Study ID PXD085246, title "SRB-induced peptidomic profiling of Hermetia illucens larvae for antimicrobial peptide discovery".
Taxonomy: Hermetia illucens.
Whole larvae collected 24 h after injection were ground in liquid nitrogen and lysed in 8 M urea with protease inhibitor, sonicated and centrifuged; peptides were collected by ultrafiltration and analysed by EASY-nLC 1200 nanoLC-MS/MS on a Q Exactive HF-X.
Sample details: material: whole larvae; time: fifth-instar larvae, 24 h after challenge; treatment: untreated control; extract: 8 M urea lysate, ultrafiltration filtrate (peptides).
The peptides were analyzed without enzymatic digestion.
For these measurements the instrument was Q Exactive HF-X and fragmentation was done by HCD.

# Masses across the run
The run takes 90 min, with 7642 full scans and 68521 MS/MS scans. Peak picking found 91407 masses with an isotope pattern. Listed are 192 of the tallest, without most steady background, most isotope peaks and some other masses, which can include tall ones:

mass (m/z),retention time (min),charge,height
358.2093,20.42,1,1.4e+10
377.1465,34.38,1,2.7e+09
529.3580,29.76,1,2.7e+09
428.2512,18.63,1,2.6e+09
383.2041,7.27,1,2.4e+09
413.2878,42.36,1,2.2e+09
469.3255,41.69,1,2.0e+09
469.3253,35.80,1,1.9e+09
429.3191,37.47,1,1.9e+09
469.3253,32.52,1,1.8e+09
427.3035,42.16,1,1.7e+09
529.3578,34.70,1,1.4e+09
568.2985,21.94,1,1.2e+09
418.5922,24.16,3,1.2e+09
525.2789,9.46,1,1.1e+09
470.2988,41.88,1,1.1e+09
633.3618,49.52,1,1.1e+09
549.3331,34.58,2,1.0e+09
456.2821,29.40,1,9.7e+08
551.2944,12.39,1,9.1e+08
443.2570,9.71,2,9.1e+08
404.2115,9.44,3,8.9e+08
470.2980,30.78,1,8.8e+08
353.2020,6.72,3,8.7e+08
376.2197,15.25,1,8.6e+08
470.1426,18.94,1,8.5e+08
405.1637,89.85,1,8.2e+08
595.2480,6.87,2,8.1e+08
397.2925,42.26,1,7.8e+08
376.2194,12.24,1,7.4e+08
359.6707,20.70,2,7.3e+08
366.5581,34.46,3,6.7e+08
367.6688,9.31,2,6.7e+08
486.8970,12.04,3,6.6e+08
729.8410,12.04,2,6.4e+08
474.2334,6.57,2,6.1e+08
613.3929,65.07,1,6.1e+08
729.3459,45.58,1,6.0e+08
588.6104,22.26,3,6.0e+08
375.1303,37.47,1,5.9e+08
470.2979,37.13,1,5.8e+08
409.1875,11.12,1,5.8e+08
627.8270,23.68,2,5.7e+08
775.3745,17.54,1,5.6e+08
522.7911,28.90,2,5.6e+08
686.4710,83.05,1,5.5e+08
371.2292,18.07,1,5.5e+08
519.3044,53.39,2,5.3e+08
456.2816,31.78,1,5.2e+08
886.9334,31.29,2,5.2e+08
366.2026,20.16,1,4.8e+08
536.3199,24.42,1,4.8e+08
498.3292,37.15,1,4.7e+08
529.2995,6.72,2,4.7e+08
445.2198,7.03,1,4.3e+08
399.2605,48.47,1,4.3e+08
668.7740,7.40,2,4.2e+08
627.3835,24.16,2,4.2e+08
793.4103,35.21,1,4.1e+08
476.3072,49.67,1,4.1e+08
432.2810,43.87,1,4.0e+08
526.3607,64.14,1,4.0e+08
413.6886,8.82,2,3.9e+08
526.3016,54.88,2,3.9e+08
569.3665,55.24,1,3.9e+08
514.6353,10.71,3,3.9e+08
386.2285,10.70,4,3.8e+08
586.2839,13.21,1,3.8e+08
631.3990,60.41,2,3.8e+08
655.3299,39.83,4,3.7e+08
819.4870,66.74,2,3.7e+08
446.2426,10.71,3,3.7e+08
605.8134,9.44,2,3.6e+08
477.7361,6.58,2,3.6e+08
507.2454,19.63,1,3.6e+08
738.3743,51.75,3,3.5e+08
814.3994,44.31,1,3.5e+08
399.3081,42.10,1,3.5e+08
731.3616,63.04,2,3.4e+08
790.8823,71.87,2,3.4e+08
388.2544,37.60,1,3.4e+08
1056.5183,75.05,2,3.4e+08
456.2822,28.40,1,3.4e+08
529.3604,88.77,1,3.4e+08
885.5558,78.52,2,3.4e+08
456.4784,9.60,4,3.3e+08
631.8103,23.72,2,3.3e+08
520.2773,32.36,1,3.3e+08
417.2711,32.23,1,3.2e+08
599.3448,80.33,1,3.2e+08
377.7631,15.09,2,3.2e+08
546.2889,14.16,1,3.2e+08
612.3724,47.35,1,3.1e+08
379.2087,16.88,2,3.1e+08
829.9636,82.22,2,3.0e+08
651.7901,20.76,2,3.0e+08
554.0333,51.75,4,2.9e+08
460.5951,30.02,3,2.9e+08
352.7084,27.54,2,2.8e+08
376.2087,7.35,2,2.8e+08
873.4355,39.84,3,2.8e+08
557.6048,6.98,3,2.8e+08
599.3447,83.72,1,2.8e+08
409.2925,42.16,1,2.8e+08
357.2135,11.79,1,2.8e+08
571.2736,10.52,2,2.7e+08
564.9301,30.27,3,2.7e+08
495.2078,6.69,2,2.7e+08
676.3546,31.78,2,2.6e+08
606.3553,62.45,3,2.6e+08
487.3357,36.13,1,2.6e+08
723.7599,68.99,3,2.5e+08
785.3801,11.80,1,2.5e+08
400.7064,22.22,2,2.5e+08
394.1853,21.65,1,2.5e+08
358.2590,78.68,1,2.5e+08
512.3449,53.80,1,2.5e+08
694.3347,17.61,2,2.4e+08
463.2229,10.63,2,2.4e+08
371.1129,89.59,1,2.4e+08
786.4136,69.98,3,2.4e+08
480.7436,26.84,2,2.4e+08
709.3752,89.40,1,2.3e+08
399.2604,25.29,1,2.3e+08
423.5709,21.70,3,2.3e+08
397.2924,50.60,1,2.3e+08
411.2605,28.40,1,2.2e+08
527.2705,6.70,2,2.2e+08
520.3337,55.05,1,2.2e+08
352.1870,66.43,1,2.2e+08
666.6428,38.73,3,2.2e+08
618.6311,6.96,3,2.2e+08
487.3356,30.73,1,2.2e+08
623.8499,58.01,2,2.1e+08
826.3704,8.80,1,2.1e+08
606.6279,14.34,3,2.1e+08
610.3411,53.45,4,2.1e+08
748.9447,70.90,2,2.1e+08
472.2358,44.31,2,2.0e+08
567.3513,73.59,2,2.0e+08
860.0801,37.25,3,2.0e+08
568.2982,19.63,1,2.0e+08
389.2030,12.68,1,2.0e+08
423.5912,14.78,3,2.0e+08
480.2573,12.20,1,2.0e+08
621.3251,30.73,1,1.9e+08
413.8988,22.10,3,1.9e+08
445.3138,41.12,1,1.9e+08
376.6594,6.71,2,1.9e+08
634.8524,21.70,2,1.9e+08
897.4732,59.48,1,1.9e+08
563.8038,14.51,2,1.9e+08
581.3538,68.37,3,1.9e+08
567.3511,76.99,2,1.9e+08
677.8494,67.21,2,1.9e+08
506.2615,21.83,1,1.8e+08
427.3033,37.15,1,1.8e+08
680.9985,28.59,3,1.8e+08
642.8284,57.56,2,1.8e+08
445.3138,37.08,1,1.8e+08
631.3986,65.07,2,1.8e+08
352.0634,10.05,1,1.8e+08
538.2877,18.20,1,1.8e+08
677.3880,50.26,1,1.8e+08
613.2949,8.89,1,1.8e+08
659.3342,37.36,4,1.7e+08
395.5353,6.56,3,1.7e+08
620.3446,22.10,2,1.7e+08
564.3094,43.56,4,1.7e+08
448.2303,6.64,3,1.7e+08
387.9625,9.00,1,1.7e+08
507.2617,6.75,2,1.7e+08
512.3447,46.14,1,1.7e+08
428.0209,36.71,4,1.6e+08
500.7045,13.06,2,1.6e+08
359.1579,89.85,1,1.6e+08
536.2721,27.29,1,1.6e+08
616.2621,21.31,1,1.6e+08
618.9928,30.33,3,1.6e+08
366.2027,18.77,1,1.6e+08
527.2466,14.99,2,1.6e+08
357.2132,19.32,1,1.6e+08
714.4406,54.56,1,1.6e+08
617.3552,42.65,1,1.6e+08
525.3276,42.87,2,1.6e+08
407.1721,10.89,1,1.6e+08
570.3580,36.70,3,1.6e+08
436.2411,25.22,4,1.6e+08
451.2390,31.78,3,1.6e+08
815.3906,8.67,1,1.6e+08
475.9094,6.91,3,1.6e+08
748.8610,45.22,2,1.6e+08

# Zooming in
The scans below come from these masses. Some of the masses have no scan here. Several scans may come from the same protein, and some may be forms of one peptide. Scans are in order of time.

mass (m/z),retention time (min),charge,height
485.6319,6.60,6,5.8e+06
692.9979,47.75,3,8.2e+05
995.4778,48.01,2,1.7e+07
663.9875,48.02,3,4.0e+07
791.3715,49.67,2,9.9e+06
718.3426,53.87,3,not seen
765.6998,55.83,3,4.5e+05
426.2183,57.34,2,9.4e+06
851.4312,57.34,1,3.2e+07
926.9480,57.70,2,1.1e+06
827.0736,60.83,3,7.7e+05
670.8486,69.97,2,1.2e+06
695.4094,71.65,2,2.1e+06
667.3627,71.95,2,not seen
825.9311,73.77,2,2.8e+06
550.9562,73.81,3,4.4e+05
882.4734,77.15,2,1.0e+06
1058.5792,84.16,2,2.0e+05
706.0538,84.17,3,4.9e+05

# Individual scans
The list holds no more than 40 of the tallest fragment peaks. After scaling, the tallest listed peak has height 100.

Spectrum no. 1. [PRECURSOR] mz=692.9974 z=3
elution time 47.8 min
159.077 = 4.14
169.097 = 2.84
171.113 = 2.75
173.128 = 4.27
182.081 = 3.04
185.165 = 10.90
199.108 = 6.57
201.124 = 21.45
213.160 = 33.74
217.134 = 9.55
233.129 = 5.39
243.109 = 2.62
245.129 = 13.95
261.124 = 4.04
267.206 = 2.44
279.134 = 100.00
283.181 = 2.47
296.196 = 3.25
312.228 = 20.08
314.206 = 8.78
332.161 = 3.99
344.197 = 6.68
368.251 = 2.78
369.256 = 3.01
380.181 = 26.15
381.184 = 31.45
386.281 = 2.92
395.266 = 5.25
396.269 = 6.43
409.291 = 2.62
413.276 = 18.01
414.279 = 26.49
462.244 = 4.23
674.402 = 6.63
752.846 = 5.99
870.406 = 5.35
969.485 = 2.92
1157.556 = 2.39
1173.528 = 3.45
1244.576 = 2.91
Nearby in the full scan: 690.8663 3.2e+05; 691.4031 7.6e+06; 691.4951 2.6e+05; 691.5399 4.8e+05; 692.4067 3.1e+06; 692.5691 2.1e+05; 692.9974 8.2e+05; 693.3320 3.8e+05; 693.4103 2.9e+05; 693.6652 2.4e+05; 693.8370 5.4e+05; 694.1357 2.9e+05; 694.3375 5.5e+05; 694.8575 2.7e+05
Shortlist:
* SAPFVAPYASSYNAHSIAHS - 90%
From: Cuticle protein 16.5 (HERILL_LOCUS5703, A0A7R8YRB6)
Interpreted peaks: {"243.11": "y2", "1173.53": "y11", "1244.58": "y12", "752.85": "y14^2", "159.08": "b2"}

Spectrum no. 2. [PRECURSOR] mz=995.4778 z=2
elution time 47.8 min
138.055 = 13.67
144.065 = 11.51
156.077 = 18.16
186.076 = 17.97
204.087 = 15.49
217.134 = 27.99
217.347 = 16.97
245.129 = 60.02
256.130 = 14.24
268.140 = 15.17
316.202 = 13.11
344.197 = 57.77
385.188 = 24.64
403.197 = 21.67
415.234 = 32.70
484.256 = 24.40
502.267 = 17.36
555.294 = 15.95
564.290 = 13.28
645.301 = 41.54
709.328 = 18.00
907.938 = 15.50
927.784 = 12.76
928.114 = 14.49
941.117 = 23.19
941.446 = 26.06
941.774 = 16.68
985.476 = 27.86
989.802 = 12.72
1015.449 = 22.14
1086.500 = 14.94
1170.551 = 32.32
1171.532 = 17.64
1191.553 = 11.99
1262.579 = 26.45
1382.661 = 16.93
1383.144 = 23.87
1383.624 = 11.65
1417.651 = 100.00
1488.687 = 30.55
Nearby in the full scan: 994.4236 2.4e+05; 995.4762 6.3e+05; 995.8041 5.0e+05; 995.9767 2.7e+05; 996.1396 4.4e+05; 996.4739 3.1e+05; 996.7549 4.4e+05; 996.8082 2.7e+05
Compared with scan 1, this peptide measures about 87.03 Da lighter. Moved by the same mass, divided by the ion's charge: that scan's y2 to 156.08 (y1 here), y11 to 1086.50 (y10 here), y14^2 to 709.33 (y13^2 here).
Shortlist:
* SAPFVAPYASSYNAHSIAH - 90%
From: Cuticle protein 16.5 (HERILL_LOCUS5703, A0A7R8YRB6)
Interpreted peaks: {"156.08": "y1", "564.29": "y5", "1086.50": "y10", "1417.65": "y13", "709.33": "y13^2", "1488.69": "y14", "256.13": "b3", "403.20": "b4", "502.27": "b5", "907.94": "y17-NH3^2", "385.19": "b4-H2O", "484.26": "b5-H2O", "555.29": "b6-H2O", "344.20": "PFV internal", "415.23": "APFV internal"}

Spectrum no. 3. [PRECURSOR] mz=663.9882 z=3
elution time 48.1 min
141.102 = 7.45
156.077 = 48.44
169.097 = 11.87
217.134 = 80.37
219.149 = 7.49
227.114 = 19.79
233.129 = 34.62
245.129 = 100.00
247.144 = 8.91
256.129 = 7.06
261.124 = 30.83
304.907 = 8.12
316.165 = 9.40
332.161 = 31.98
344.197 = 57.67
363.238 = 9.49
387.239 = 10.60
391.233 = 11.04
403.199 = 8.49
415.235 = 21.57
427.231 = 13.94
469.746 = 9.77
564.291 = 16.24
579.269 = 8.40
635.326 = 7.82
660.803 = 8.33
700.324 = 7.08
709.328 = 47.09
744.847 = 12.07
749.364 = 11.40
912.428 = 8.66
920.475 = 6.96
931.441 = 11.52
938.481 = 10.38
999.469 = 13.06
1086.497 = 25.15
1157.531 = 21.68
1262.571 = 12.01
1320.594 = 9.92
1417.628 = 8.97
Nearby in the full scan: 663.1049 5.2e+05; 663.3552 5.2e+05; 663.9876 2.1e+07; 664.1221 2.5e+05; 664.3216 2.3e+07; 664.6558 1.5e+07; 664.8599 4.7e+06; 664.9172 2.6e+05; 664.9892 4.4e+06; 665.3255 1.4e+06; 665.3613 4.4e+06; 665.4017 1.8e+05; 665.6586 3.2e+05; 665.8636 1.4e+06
The same neutral mass as scan 2, at another charge and at about the same time. Recurring here: that scan's b3, b4, y1, y5, y10 and y13^2.
Shortlist:
* SAPFVAPYASSYNAHSIAH - 99%
From: Cuticle protein 16.5 (HERILL_LOCUS5703, A0A7R8YRB6)
Interpreted peaks: {"156.08": "y1", "227.11": "y2", "427.23": "y4", "564.29": "y5", "635.33": "y6", "749.36": "y7", "912.43": "y8", "999.47": "y9", "1086.50": "y10", "1157.53": "y11", "579.27": "y11^2", "1320.59": "y12", "660.80": "y12^2", "709.33": "y13^2", "744.85": "y14^2", "256.13": "b3", "403.20": "b4", "700.32": "y13-H2O^2", "316.17": "APF internal", "332.16": "APY internal", "344.20": "PFV internal", "415.24": "APFV internal"}

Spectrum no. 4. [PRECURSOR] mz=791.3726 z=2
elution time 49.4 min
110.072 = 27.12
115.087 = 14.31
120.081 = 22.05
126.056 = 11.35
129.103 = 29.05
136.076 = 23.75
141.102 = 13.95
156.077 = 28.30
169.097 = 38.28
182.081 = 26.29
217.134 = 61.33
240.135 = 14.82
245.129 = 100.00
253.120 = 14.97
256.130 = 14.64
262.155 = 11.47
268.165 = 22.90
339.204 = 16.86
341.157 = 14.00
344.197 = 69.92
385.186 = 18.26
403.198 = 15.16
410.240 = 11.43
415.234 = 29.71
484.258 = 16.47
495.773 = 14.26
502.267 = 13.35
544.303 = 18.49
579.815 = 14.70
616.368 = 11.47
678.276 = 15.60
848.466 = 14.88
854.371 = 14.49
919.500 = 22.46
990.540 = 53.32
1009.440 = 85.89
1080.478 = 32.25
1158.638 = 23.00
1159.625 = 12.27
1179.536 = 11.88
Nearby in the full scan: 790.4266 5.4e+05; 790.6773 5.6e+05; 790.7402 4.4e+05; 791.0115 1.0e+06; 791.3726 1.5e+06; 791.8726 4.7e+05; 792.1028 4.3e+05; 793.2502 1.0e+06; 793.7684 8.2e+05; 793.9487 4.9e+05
Compared with scan 2, the neutral mass is about 408.21 Da lighter. The peaks in common include that scan's b3, b4, b5 and y1. Shifted by that mass: that scan's y13 to 1009.44 (y9 here), y14 to 1080.48 (y10 here).
Shortlist:
* SAPFVAPYASSYNAH - 99%
From: Cuticle protein 16.5 (HERILL_LOCUS5703, A0A7R8YRB6)
Interpreted peaks: {"156.08": "y1", "341.16": "y3", "1009.44": "y9", "1080.48": "y10", "1179.54": "y11", "256.13": "b3", "403.20": "b4", "502.27": "b5", "385.19": "b4-H2O", "484.26": "b5-H2O", "268.17": "VAP internal", "344.20": "PFV internal", "415.23": "APFV internal", "110.07": "imm(H)", "120.08": "imm(F)", "136.08": "imm(Y)"}

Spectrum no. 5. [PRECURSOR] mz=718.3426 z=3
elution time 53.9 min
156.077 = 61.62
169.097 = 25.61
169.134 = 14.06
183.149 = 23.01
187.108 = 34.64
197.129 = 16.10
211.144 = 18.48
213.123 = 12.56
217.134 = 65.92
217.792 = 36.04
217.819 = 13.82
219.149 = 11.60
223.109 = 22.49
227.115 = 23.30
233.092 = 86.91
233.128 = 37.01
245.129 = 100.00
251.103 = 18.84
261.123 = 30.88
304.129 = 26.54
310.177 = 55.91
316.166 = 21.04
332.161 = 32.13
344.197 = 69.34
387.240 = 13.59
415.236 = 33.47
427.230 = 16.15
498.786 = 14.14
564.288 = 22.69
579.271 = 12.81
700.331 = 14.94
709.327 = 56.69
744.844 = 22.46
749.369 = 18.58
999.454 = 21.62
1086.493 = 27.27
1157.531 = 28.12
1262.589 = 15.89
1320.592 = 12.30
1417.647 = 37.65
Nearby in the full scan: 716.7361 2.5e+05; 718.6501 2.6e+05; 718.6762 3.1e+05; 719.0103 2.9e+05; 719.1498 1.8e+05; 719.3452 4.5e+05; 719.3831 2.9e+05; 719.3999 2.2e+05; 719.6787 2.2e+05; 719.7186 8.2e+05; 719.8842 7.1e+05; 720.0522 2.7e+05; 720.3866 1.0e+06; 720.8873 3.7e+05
Against scan 3, this peptide measures about 163.06 Da heavier. Shared peaks include that scan's y7, y9, y10, y11, y11^2, y12, y13^2 and y14^2.
Shortlist:
* YSAPFVAPYASSYNAHSIAH - 99%
From: Cuticle protein 16.5 (HERILL_LOCUS5703, A0A7R8YRB6)
Interpreted peaks: {"156.08": "y1", "227.12": "y2", "427.23": "y4", "564.29": "y5", "749.37": "y7", "999.45": "y9", "1086.49": "y10", "1157.53": "y11", "579.27": "y11^2", "1320.59": "y12", "1417.65": "y13", "709.33": "y13^2", "744.84": "y14^2", "251.10": "b2", "700.33": "y13-H2O^2", "233.09": "b2-H2O", "304.13": "b3-H2O", "223.11": "a2", "169.10": "AP internal", "217.13": "PF-CO internal", "233.13": "PY-CO internal", "245.13": "PF internal", "261.12": "PY internal", "316.17": "APF internal", "332.16": "APY internal", "344.20": "PFV internal", "415.24": "APFV internal"}

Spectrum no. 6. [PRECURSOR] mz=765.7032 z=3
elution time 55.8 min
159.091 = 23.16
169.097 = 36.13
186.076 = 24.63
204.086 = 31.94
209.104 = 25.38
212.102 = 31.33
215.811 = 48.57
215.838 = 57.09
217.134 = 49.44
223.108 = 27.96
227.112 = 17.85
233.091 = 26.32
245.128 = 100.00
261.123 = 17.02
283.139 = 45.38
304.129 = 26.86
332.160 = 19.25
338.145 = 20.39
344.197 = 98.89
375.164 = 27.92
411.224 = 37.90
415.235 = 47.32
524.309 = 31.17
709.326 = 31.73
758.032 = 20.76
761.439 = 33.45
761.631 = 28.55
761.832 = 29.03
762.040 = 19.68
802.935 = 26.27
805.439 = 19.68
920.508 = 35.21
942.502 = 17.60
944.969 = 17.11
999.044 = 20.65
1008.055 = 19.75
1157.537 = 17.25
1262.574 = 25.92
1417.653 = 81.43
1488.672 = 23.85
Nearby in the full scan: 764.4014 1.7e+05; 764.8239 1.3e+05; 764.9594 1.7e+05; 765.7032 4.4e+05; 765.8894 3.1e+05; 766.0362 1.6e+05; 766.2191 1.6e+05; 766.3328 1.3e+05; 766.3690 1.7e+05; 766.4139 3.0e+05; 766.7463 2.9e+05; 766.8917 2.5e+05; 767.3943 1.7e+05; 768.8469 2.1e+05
Relative to scan 5, this peptide measures about 142.08 Da heavier. Recurring here: scan 5's y2, y11, y13 and y13^2.
Shortlist:
* AAYSAPFVAPYASSYNAHSIAH - 60%
From: Cuticle protein 16.5 (HERILL_LOCUS5703, A0A7R8YRB6), if the peptide is right
Interpreted peaks: {"227.11": "y2", "1157.54": "y11", "1417.65": "y13", "709.33": "y13^2", "1488.67": "y14", "209.10": "y2-H2O", "375.16": "b4-H2O"}

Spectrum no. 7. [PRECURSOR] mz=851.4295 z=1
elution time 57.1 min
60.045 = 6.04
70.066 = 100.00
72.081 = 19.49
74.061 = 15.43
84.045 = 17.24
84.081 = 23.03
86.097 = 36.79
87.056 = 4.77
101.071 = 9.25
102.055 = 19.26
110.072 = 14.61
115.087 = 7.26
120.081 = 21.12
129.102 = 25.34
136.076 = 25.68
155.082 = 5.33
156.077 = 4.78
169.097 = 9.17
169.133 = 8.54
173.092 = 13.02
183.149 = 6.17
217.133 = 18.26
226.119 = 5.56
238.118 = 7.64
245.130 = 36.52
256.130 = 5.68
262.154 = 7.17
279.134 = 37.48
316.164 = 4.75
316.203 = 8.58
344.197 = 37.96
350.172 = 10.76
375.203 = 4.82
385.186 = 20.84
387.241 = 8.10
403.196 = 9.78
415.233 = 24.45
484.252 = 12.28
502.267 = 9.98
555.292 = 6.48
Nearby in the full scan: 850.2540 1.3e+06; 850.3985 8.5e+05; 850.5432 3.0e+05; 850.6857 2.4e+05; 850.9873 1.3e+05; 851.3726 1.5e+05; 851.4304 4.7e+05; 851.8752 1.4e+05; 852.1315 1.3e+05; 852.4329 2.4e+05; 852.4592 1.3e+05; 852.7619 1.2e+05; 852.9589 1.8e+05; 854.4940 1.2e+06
Against scan 4, this peptide measures about 730.31 Da lighter. The peaks in common include that scan's b3, b4 and b5. Moved by the same mass: that scan's y9 to 279.13 (y2 here), y10 to 350.17 (y3 here).
Shortlist:
* SAPFVAPY - 90%
From: Cuticle protein 16.5 (HERILL_LOCUS5703, A0A7R8YRB6)
Interpreted peaks: {"279.13": "y2", "350.17": "y3", "256.13": "b3", "403.20": "b4", "502.27": "b5", "385.19": "b4-H2O", "484.25": "b5-H2O", "555.29": "b6-H2O", "60.05": "a1", "375.20": "a4", "169.10": "AP internal", "217.13": "PF-CO internal", "245.13": "PF internal", "316.16": "APF internal", "344.20": "PFV internal", "415.23": "APFV internal", "70.07": "imm(P)", "72.08": "imm(V)", "120.08": "imm(F)", "136.08": "imm(Y)"}

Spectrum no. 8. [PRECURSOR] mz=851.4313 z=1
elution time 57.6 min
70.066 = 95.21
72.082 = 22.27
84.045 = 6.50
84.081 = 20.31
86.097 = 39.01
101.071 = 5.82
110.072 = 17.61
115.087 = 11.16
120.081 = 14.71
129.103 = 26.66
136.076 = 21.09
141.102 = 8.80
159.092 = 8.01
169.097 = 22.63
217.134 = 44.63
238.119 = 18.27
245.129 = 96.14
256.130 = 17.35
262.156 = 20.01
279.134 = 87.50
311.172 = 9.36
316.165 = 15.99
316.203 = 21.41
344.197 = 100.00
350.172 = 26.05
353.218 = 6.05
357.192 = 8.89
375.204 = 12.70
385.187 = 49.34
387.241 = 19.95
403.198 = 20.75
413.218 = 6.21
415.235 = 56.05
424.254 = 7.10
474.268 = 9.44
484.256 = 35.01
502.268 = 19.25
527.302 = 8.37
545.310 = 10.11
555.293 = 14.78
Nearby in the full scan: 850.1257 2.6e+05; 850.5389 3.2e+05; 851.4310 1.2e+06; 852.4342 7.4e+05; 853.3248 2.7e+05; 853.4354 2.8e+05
Same precursor as scan 7. Shared peaks include that scan's b3, b4, b5, y2 and y3.
Shortlist:
* SAPFVAPY - 95%
From: Cuticle protein 16.5 (HERILL_LOCUS5703, A0A7R8YRB6)
Interpreted peaks: {"279.13": "y2", "350.17": "y3", "256.13": "b3", "403.20": "b4", "502.27": "b5", "385.19": "b4-H2O", "484.26": "b5-H2O", "555.29": "b6-H2O", "375.20": "a4", "316.17": "APF internal", "344.20": "PFV internal", "415.24": "APFV internal", "70.07": "imm(P)", "72.08": "imm(V)", "120.08": "imm(F)", "136.08": "imm(Y)"}

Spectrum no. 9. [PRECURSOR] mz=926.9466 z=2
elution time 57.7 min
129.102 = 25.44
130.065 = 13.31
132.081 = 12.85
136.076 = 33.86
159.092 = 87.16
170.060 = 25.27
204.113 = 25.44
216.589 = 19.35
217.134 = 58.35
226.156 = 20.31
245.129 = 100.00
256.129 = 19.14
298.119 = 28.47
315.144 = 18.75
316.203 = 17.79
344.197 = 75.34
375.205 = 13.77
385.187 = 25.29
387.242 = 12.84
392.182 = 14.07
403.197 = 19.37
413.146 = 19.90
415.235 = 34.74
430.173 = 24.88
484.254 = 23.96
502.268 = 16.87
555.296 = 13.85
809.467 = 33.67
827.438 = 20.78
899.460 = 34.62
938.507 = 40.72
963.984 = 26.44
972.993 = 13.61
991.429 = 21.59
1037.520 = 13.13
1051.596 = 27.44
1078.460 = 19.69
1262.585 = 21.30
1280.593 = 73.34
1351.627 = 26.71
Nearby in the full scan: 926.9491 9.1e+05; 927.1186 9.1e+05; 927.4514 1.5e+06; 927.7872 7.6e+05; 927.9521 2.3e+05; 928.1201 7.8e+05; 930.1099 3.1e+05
Relative to scan 2, this peptide measures about 137.06 Da lighter. Shared peaks include that scan's b3, b4 and b5. Moved by the same mass: scan 2's y13 to 1280.59 (y12 here), y14 to 1351.63 (y13 here).
Shortlist:
* SAPFVAPYASSYNAHSIA - 60%
From: Cuticle protein 16.5 (HERILL_LOCUS5703, A0A7R8YRB6), if the peptide is right
Interpreted peaks: {"1280.59": "y12", "1351.63": "y13", "256.13": "b3", "403.20": "b4", "502.27": "b5", "1262.59": "y12-H2O", "385.19": "b4-H2O", "484.25": "b5-H2O", "555.30": "b6-H2O", "375.21": "a4", "344.20": "PFV internal", "415.24": "APFV internal", "136.08": "imm(Y)"}

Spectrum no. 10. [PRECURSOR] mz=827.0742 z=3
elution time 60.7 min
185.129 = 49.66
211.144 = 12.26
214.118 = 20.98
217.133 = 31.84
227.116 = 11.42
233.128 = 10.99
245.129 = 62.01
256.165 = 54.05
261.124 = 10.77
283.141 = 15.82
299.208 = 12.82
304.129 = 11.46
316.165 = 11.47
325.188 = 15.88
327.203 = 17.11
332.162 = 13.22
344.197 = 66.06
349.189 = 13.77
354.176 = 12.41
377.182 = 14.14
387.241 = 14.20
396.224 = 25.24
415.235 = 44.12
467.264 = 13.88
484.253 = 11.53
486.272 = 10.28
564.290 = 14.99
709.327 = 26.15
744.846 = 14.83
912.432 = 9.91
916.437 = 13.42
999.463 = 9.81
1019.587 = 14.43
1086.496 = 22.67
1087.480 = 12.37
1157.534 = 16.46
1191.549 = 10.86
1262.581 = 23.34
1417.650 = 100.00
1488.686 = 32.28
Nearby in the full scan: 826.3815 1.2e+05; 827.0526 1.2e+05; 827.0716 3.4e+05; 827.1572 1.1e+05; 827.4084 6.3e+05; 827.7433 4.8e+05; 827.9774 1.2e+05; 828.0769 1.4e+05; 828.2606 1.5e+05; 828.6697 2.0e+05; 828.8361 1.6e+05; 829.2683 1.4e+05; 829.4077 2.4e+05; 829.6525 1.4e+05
Compared with scan 5, the neutral mass is about 326.19 Da heavier. Recurring here: scan 5's y2, y5, y9, y10, y11, y13, y13^2 and y14^2.
Shortlist:
* IAAAYSAPFVAPYASSYNAHSIAH - 99%
From: Cuticle protein 16.5 (HERILL_LOCUS5703, A0A7R8YRB6)
Interpreted peaks: {"227.12": "y2", "214.12": "y4^2", "564.29": "y5", "912.43": "y8", "999.46": "y9", "1086.50": "y10", "1157.53": "y11", "1417.65": "y13", "709.33": "y13^2", "1488.69": "y14", "744.85": "y14^2", "916.44": "y17^2", "185.13": "b2", "256.17": "b3", "327.20": "b4", "299.21": "a4", "217.13": "PF-CO internal", "233.13": "PY-CO internal", "245.13": "PF internal", "261.12": "PY internal", "316.17": "APF internal", "332.16": "APY internal", "344.20": "PFV internal", "377.18": "AAAY internal", "415.24": "APFV internal"}

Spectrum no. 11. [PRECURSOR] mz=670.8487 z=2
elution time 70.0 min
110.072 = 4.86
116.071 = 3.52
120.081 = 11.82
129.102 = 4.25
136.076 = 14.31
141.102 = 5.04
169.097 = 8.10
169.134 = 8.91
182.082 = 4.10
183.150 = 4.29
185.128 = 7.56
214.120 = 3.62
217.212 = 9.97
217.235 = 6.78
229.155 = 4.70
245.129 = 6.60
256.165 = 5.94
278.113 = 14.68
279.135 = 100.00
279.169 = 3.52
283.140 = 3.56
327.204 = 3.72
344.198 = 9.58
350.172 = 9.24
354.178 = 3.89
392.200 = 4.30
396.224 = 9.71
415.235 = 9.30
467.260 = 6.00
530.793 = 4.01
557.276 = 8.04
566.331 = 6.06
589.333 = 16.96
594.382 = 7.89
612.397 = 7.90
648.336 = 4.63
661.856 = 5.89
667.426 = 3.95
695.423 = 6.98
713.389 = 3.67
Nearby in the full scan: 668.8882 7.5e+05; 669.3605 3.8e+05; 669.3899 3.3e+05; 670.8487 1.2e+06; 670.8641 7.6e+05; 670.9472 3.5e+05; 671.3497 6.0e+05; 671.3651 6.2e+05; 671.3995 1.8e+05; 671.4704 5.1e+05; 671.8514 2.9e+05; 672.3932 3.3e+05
Compared with scan 10, this peptide measures about 1138.52 Da lighter. The peaks in common include that scan's b2, b3 and b4. Shifted by that mass: scan 10's y13 to 279.14 (y2 here), y14 to 350.17 (y3 here).
Shortlist:
* IAAAYSAPFVAPY - 99%
From: Cuticle protein 16.5 (HERILL_LOCUS5703, A0A7R8YRB6)
Interpreted peaks: {"182.08": "y1", "279.14": "y2", "350.17": "y3", "185.13": "b2", "256.17": "b3", "327.20": "b4", "648.34": "b7", "141.10": "AP-CO internal", "169.10": "AP internal", "214.12": "AAA internal", "245.13": "PF internal", "344.20": "PFV internal", "415.24": "APFV internal", "120.08": "imm(F)", "136.08": "imm(Y)"}

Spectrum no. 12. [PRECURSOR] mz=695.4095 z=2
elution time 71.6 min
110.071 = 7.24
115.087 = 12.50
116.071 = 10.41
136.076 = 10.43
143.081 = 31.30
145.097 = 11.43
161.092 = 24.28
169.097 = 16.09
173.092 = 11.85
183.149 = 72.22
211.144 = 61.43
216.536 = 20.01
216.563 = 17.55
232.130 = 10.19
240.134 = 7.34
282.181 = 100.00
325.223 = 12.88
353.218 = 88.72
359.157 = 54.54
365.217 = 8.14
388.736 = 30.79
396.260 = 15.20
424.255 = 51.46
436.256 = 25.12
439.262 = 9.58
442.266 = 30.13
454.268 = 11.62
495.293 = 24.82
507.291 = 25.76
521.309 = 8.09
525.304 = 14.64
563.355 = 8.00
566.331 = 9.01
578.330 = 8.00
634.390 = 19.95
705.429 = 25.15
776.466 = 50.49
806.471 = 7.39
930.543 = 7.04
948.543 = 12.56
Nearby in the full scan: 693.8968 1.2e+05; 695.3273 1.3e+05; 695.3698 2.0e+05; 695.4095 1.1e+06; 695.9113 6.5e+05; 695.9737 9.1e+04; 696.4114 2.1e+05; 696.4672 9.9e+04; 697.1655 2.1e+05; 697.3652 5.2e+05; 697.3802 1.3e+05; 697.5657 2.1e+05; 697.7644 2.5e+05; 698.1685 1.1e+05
Shortlist:
* TAPLAAPLAAAPIAAA - 90%
From: Cuticle protein 16.5 (HERILL_LOCUS5703, A0A7R8YRB6)
Interpreted peaks: {"161.09": "y2", "232.13": "y3", "442.27": "y5", "173.09": "b2", "454.27": "b5", "525.30": "b6", "806.47": "b9", "948.54": "b11", "143.08": "y2-H2O", "365.22": "b4-H2O", "436.26": "b5-H2O", "507.29": "b6-H2O", "930.54": "b11-H2O", "145.10": "a2", "240.13": "AAP internal", "282.18": "APL internal", "353.22": "APLA internal", "424.26": "PLAAA internal", "521.31": "PLAAAP internal", "563.36": "PLAAPL internal"}

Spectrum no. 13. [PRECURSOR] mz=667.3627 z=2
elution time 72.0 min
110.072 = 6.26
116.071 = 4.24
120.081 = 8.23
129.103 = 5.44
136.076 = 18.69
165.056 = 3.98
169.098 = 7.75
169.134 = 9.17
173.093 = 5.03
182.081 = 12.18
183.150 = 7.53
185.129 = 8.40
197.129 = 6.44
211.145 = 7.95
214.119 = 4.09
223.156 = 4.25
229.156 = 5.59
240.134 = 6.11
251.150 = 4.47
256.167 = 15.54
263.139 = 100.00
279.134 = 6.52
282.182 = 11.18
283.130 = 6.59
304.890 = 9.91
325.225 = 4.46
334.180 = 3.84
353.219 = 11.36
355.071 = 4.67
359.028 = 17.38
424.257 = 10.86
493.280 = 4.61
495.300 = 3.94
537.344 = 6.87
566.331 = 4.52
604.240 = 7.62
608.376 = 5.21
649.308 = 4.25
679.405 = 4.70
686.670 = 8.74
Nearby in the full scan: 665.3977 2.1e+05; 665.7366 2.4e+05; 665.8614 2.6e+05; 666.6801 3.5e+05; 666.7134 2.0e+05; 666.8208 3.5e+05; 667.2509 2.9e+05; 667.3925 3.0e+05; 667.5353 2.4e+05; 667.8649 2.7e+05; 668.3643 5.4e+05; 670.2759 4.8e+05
Shortlist:
* LAAAPIAAAYSAPF - 98%
From: Cuticle protein 16.5 (HERILL_LOCUS5703, A0A7R8YRB6)
Interpreted peaks: {"263.14": "y2", "334.18": "y3", "185.13": "b2", "256.17": "b3", "424.26": "b5", "537.34": "b6", "608.38": "b7", "679.41": "b8", "169.10": "AP internal", "183.15": "PI-CO internal", "211.15": "PI internal", "214.12": "AAA internal", "240.13": "AAP internal", "282.18": "API internal", "353.22": "AAPI internal", "120.08": "imm(F)", "136.08": "imm(Y)"}

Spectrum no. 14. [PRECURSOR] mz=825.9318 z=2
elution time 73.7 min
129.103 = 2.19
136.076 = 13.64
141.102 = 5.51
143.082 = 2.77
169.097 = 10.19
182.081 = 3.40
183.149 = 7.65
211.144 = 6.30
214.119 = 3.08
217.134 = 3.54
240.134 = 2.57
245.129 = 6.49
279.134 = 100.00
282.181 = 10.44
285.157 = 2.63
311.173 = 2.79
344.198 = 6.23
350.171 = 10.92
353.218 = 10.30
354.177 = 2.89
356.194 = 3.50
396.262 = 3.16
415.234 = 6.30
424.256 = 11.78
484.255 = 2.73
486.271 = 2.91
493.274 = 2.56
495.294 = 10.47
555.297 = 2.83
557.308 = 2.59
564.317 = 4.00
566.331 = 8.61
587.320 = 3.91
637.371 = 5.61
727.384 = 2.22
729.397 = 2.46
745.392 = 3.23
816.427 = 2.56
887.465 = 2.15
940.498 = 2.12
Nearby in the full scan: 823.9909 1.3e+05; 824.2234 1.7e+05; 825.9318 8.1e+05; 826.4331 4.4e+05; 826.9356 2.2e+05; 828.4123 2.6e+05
Relative to scan 11, the neutral mass is about 310.17 Da heavier. The peaks in common include that scan's y1, y2 and y3. Shifted by that mass: scan 11's b2 to 495.29 (b6 here), b3 to 566.33 (b7 here), b4 to 637.37 (b8 here).
Shortlist:
* AAAPIAAAYSAPFVAPY - 99%
From: Cuticle protein 16.5 (HERILL_LOCUS5703, A0A7R8YRB6)
Interpreted peaks: {"182.08": "y1", "279.13": "y2", "350.17": "y3", "143.08": "b2", "214.12": "b3", "311.17": "b4", "424.26": "b5", "495.29": "b6", "566.33": "b7", "637.37": "b8", "887.47": "b10", "940.50": "b11-H2O", "396.26": "a5", "141.10": "AP-CO internal", "169.10": "AP internal", "183.15": "PI-CO internal", "211.14": "PI internal", "217.13": "PF-CO internal", "240.13": "AAP internal", "245.13": "PF internal", "282.18": "API internal", "344.20": "PFV internal", "353.22": "AAPI internal", "415.23": "APFV internal", "587.32": "PIAAAY internal", "136.08": "imm(Y)"}

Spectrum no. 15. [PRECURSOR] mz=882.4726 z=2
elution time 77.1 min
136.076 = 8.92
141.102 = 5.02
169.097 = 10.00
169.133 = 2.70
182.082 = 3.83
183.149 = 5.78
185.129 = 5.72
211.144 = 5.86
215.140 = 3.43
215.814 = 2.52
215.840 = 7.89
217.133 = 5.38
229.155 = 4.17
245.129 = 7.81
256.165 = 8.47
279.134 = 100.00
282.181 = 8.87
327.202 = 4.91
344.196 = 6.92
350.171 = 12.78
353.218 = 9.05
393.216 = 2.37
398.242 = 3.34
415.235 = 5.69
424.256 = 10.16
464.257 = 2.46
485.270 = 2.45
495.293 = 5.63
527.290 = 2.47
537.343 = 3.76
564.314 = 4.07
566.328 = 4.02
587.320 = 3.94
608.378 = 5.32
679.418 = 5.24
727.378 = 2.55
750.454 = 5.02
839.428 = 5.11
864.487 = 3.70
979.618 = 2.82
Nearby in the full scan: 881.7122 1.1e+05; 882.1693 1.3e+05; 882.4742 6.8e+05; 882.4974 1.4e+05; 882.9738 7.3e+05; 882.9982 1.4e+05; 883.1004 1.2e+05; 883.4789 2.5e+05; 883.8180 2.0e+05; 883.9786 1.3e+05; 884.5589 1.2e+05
Against scan 14, the neutral mass is about 113.08 Da heavier. Shared peaks include that scan's y1, y2 and y3. Shifted by that mass: scan 14's b2 to 256.17 (b3 here), b3 to 327.20 (b4 here), b4 to 424.26 (b5 here), b5 to 537.34 (b6 here), b6 to 608.38 (b7 here).
Shortlist:
* LAAAPIAAAYSAPFVAPY - 99%
From: Cuticle protein 16.5 (HERILL_LOCUS5703, A0A7R8YRB6)
Interpreted peaks: {"182.08": "y1", "279.13": "y2", "350.17": "y3", "185.13": "b2", "256.17": "b3", "327.20": "b4", "424.26": "b5", "537.34": "b6", "608.38": "b7", "679.42": "b8", "750.45": "b9", "141.10": "AP-CO internal", "169.10": "AP internal", "183.15": "PI-CO internal", "211.14": "PI internal", "217.13": "PF-CO internal", "245.13": "PF internal", "282.18": "API internal", "344.20": "PFV internal", "353.22": "AAPI internal", "415.24": "APFV internal", "587.32": "PIAAAY internal", "136.08": "imm(Y)"}

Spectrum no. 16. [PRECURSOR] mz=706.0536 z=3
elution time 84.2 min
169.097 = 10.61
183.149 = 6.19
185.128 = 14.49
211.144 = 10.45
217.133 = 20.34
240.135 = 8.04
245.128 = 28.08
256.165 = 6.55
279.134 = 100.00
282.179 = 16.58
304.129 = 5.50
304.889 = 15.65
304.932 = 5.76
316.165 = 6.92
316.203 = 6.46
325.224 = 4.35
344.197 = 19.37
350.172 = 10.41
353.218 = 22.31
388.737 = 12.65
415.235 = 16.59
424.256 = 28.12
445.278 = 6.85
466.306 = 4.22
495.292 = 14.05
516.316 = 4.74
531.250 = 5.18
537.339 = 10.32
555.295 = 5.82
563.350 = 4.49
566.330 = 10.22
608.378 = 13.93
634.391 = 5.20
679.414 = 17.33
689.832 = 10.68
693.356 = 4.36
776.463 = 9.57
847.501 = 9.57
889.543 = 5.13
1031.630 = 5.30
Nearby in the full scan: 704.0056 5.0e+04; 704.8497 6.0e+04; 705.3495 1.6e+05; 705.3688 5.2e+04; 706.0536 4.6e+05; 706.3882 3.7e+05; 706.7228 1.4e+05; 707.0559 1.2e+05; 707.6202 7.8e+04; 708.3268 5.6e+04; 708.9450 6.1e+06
Compared with scan 15, this peptide measures about 352.21 Da heavier. Shared peaks include scan 15's b2, b3, y2 and y3. Shifted by that mass: scan 15's b4 to 679.41 (b8 here), b5 to 776.46 (b9 here), b6 to 889.54 (b10 here), b8 to 1031.63 (b12 here).
Shortlist:
* LAAPLAAAPIAAAYSAPFVAPY - 99%
From: Cuticle protein 16.5 (HERILL_LOCUS5703, A0A7R8YRB6)
Interpreted peaks: {"279.13": "y2", "350.17": "y3", "693.36": "y6", "185.13": "b2", "256.17": "b3", "353.22": "b4", "466.31": "b5", "537.34": "b6", "608.38": "b7", "679.41": "b8", "776.46": "b9", "889.54": "b10", "1031.63": "b12", "325.22": "a4", "169.10": "AP internal", "183.15": "PL-CO internal", "211.14": "PL internal", "217.13": "PF-CO internal", "240.14": "AAP internal", "245.13": "PF internal", "282.18": "APL internal", "316.17": "APF internal", "344.20": "PFV internal", "415.24": "APFV internal", "424.26": "PLAAA internal"}

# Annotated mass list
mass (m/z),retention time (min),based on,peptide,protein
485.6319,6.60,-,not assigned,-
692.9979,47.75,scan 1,SAPFVAPYASSYNAHSIAHS,Cuticle protein 16.5 (A0A7R8YRB6)
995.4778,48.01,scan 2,SAPFVAPYASSYNAHSIAH,Cuticle protein 16.5 (A0A7R8YRB6)
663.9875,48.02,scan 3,SAPFVAPYASSYNAHSIAH,Cuticle protein 16.5 (A0A7R8YRB6)
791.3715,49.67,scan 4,SAPFVAPYASSYNAH,Cuticle protein 16.5 (A0A7R8YRB6)
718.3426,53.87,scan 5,YSAPFVAPYASSYNAHSIAH,Cuticle protein 16.5 (A0A7R8YRB6)
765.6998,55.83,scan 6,AAYSAPFVAPYASSYNAHSIAH (uncertain),"Cuticle protein 16.5 (A0A7R8YRB6), if the peptide is right"
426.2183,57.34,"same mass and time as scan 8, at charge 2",SAPFVAPY,Cuticle protein 16.5 (A0A7R8YRB6)
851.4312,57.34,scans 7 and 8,SAPFVAPY,Cuticle protein 16.5 (A0A7R8YRB6)
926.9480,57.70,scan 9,SAPFVAPYASSYNAHSIA (uncertain),"Cuticle protein 16.5 (A0A7R8YRB6), if the peptide is right"
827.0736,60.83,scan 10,IAAAYSAPFVAPYASSYNAHSIAH,Cuticle protein 16.5 (A0A7R8YRB6)
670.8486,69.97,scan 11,IAAAYSAPFVAPY,Cuticle protein 16.5 (A0A7R8YRB6)
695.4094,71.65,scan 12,TAPLAAPLAAAPIAAA,Cuticle protein 16.5 (A0A7R8YRB6)
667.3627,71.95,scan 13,LAAAPIAAAYSAPF,Cuticle protein 16.5 (A0A7R8YRB6)
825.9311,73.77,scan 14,AAAPIAAAYSAPFVAPY,Cuticle protein 16.5 (A0A7R8YRB6)
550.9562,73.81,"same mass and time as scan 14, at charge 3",AAAPIAAAYSAPFVAPY,Cuticle protein 16.5 (A0A7R8YRB6)
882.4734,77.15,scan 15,LAAAPIAAAYSAPFVAPY,Cuticle protein 16.5 (A0A7R8YRB6)
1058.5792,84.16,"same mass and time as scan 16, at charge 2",LAAPLAAAPIAAAYSAPFVAPY,Cuticle protein 16.5 (A0A7R8YRB6)
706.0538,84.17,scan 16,LAAPLAAAPIAAAYSAPFVAPY,Cuticle protein 16.5 (A0A7R8YRB6)

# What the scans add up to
- Scans 1, 2, 3, 4, 5, 7, 8, 10, 11, 12, 13, 14, 15 and 16: 12 peptides of Cuticle protein 16.5 (HERILL_LOCUS5703, A0A7R8YRB6). These scans cover residues 29-65 of its 129 residues. Scans 6 and 9 may belong here too.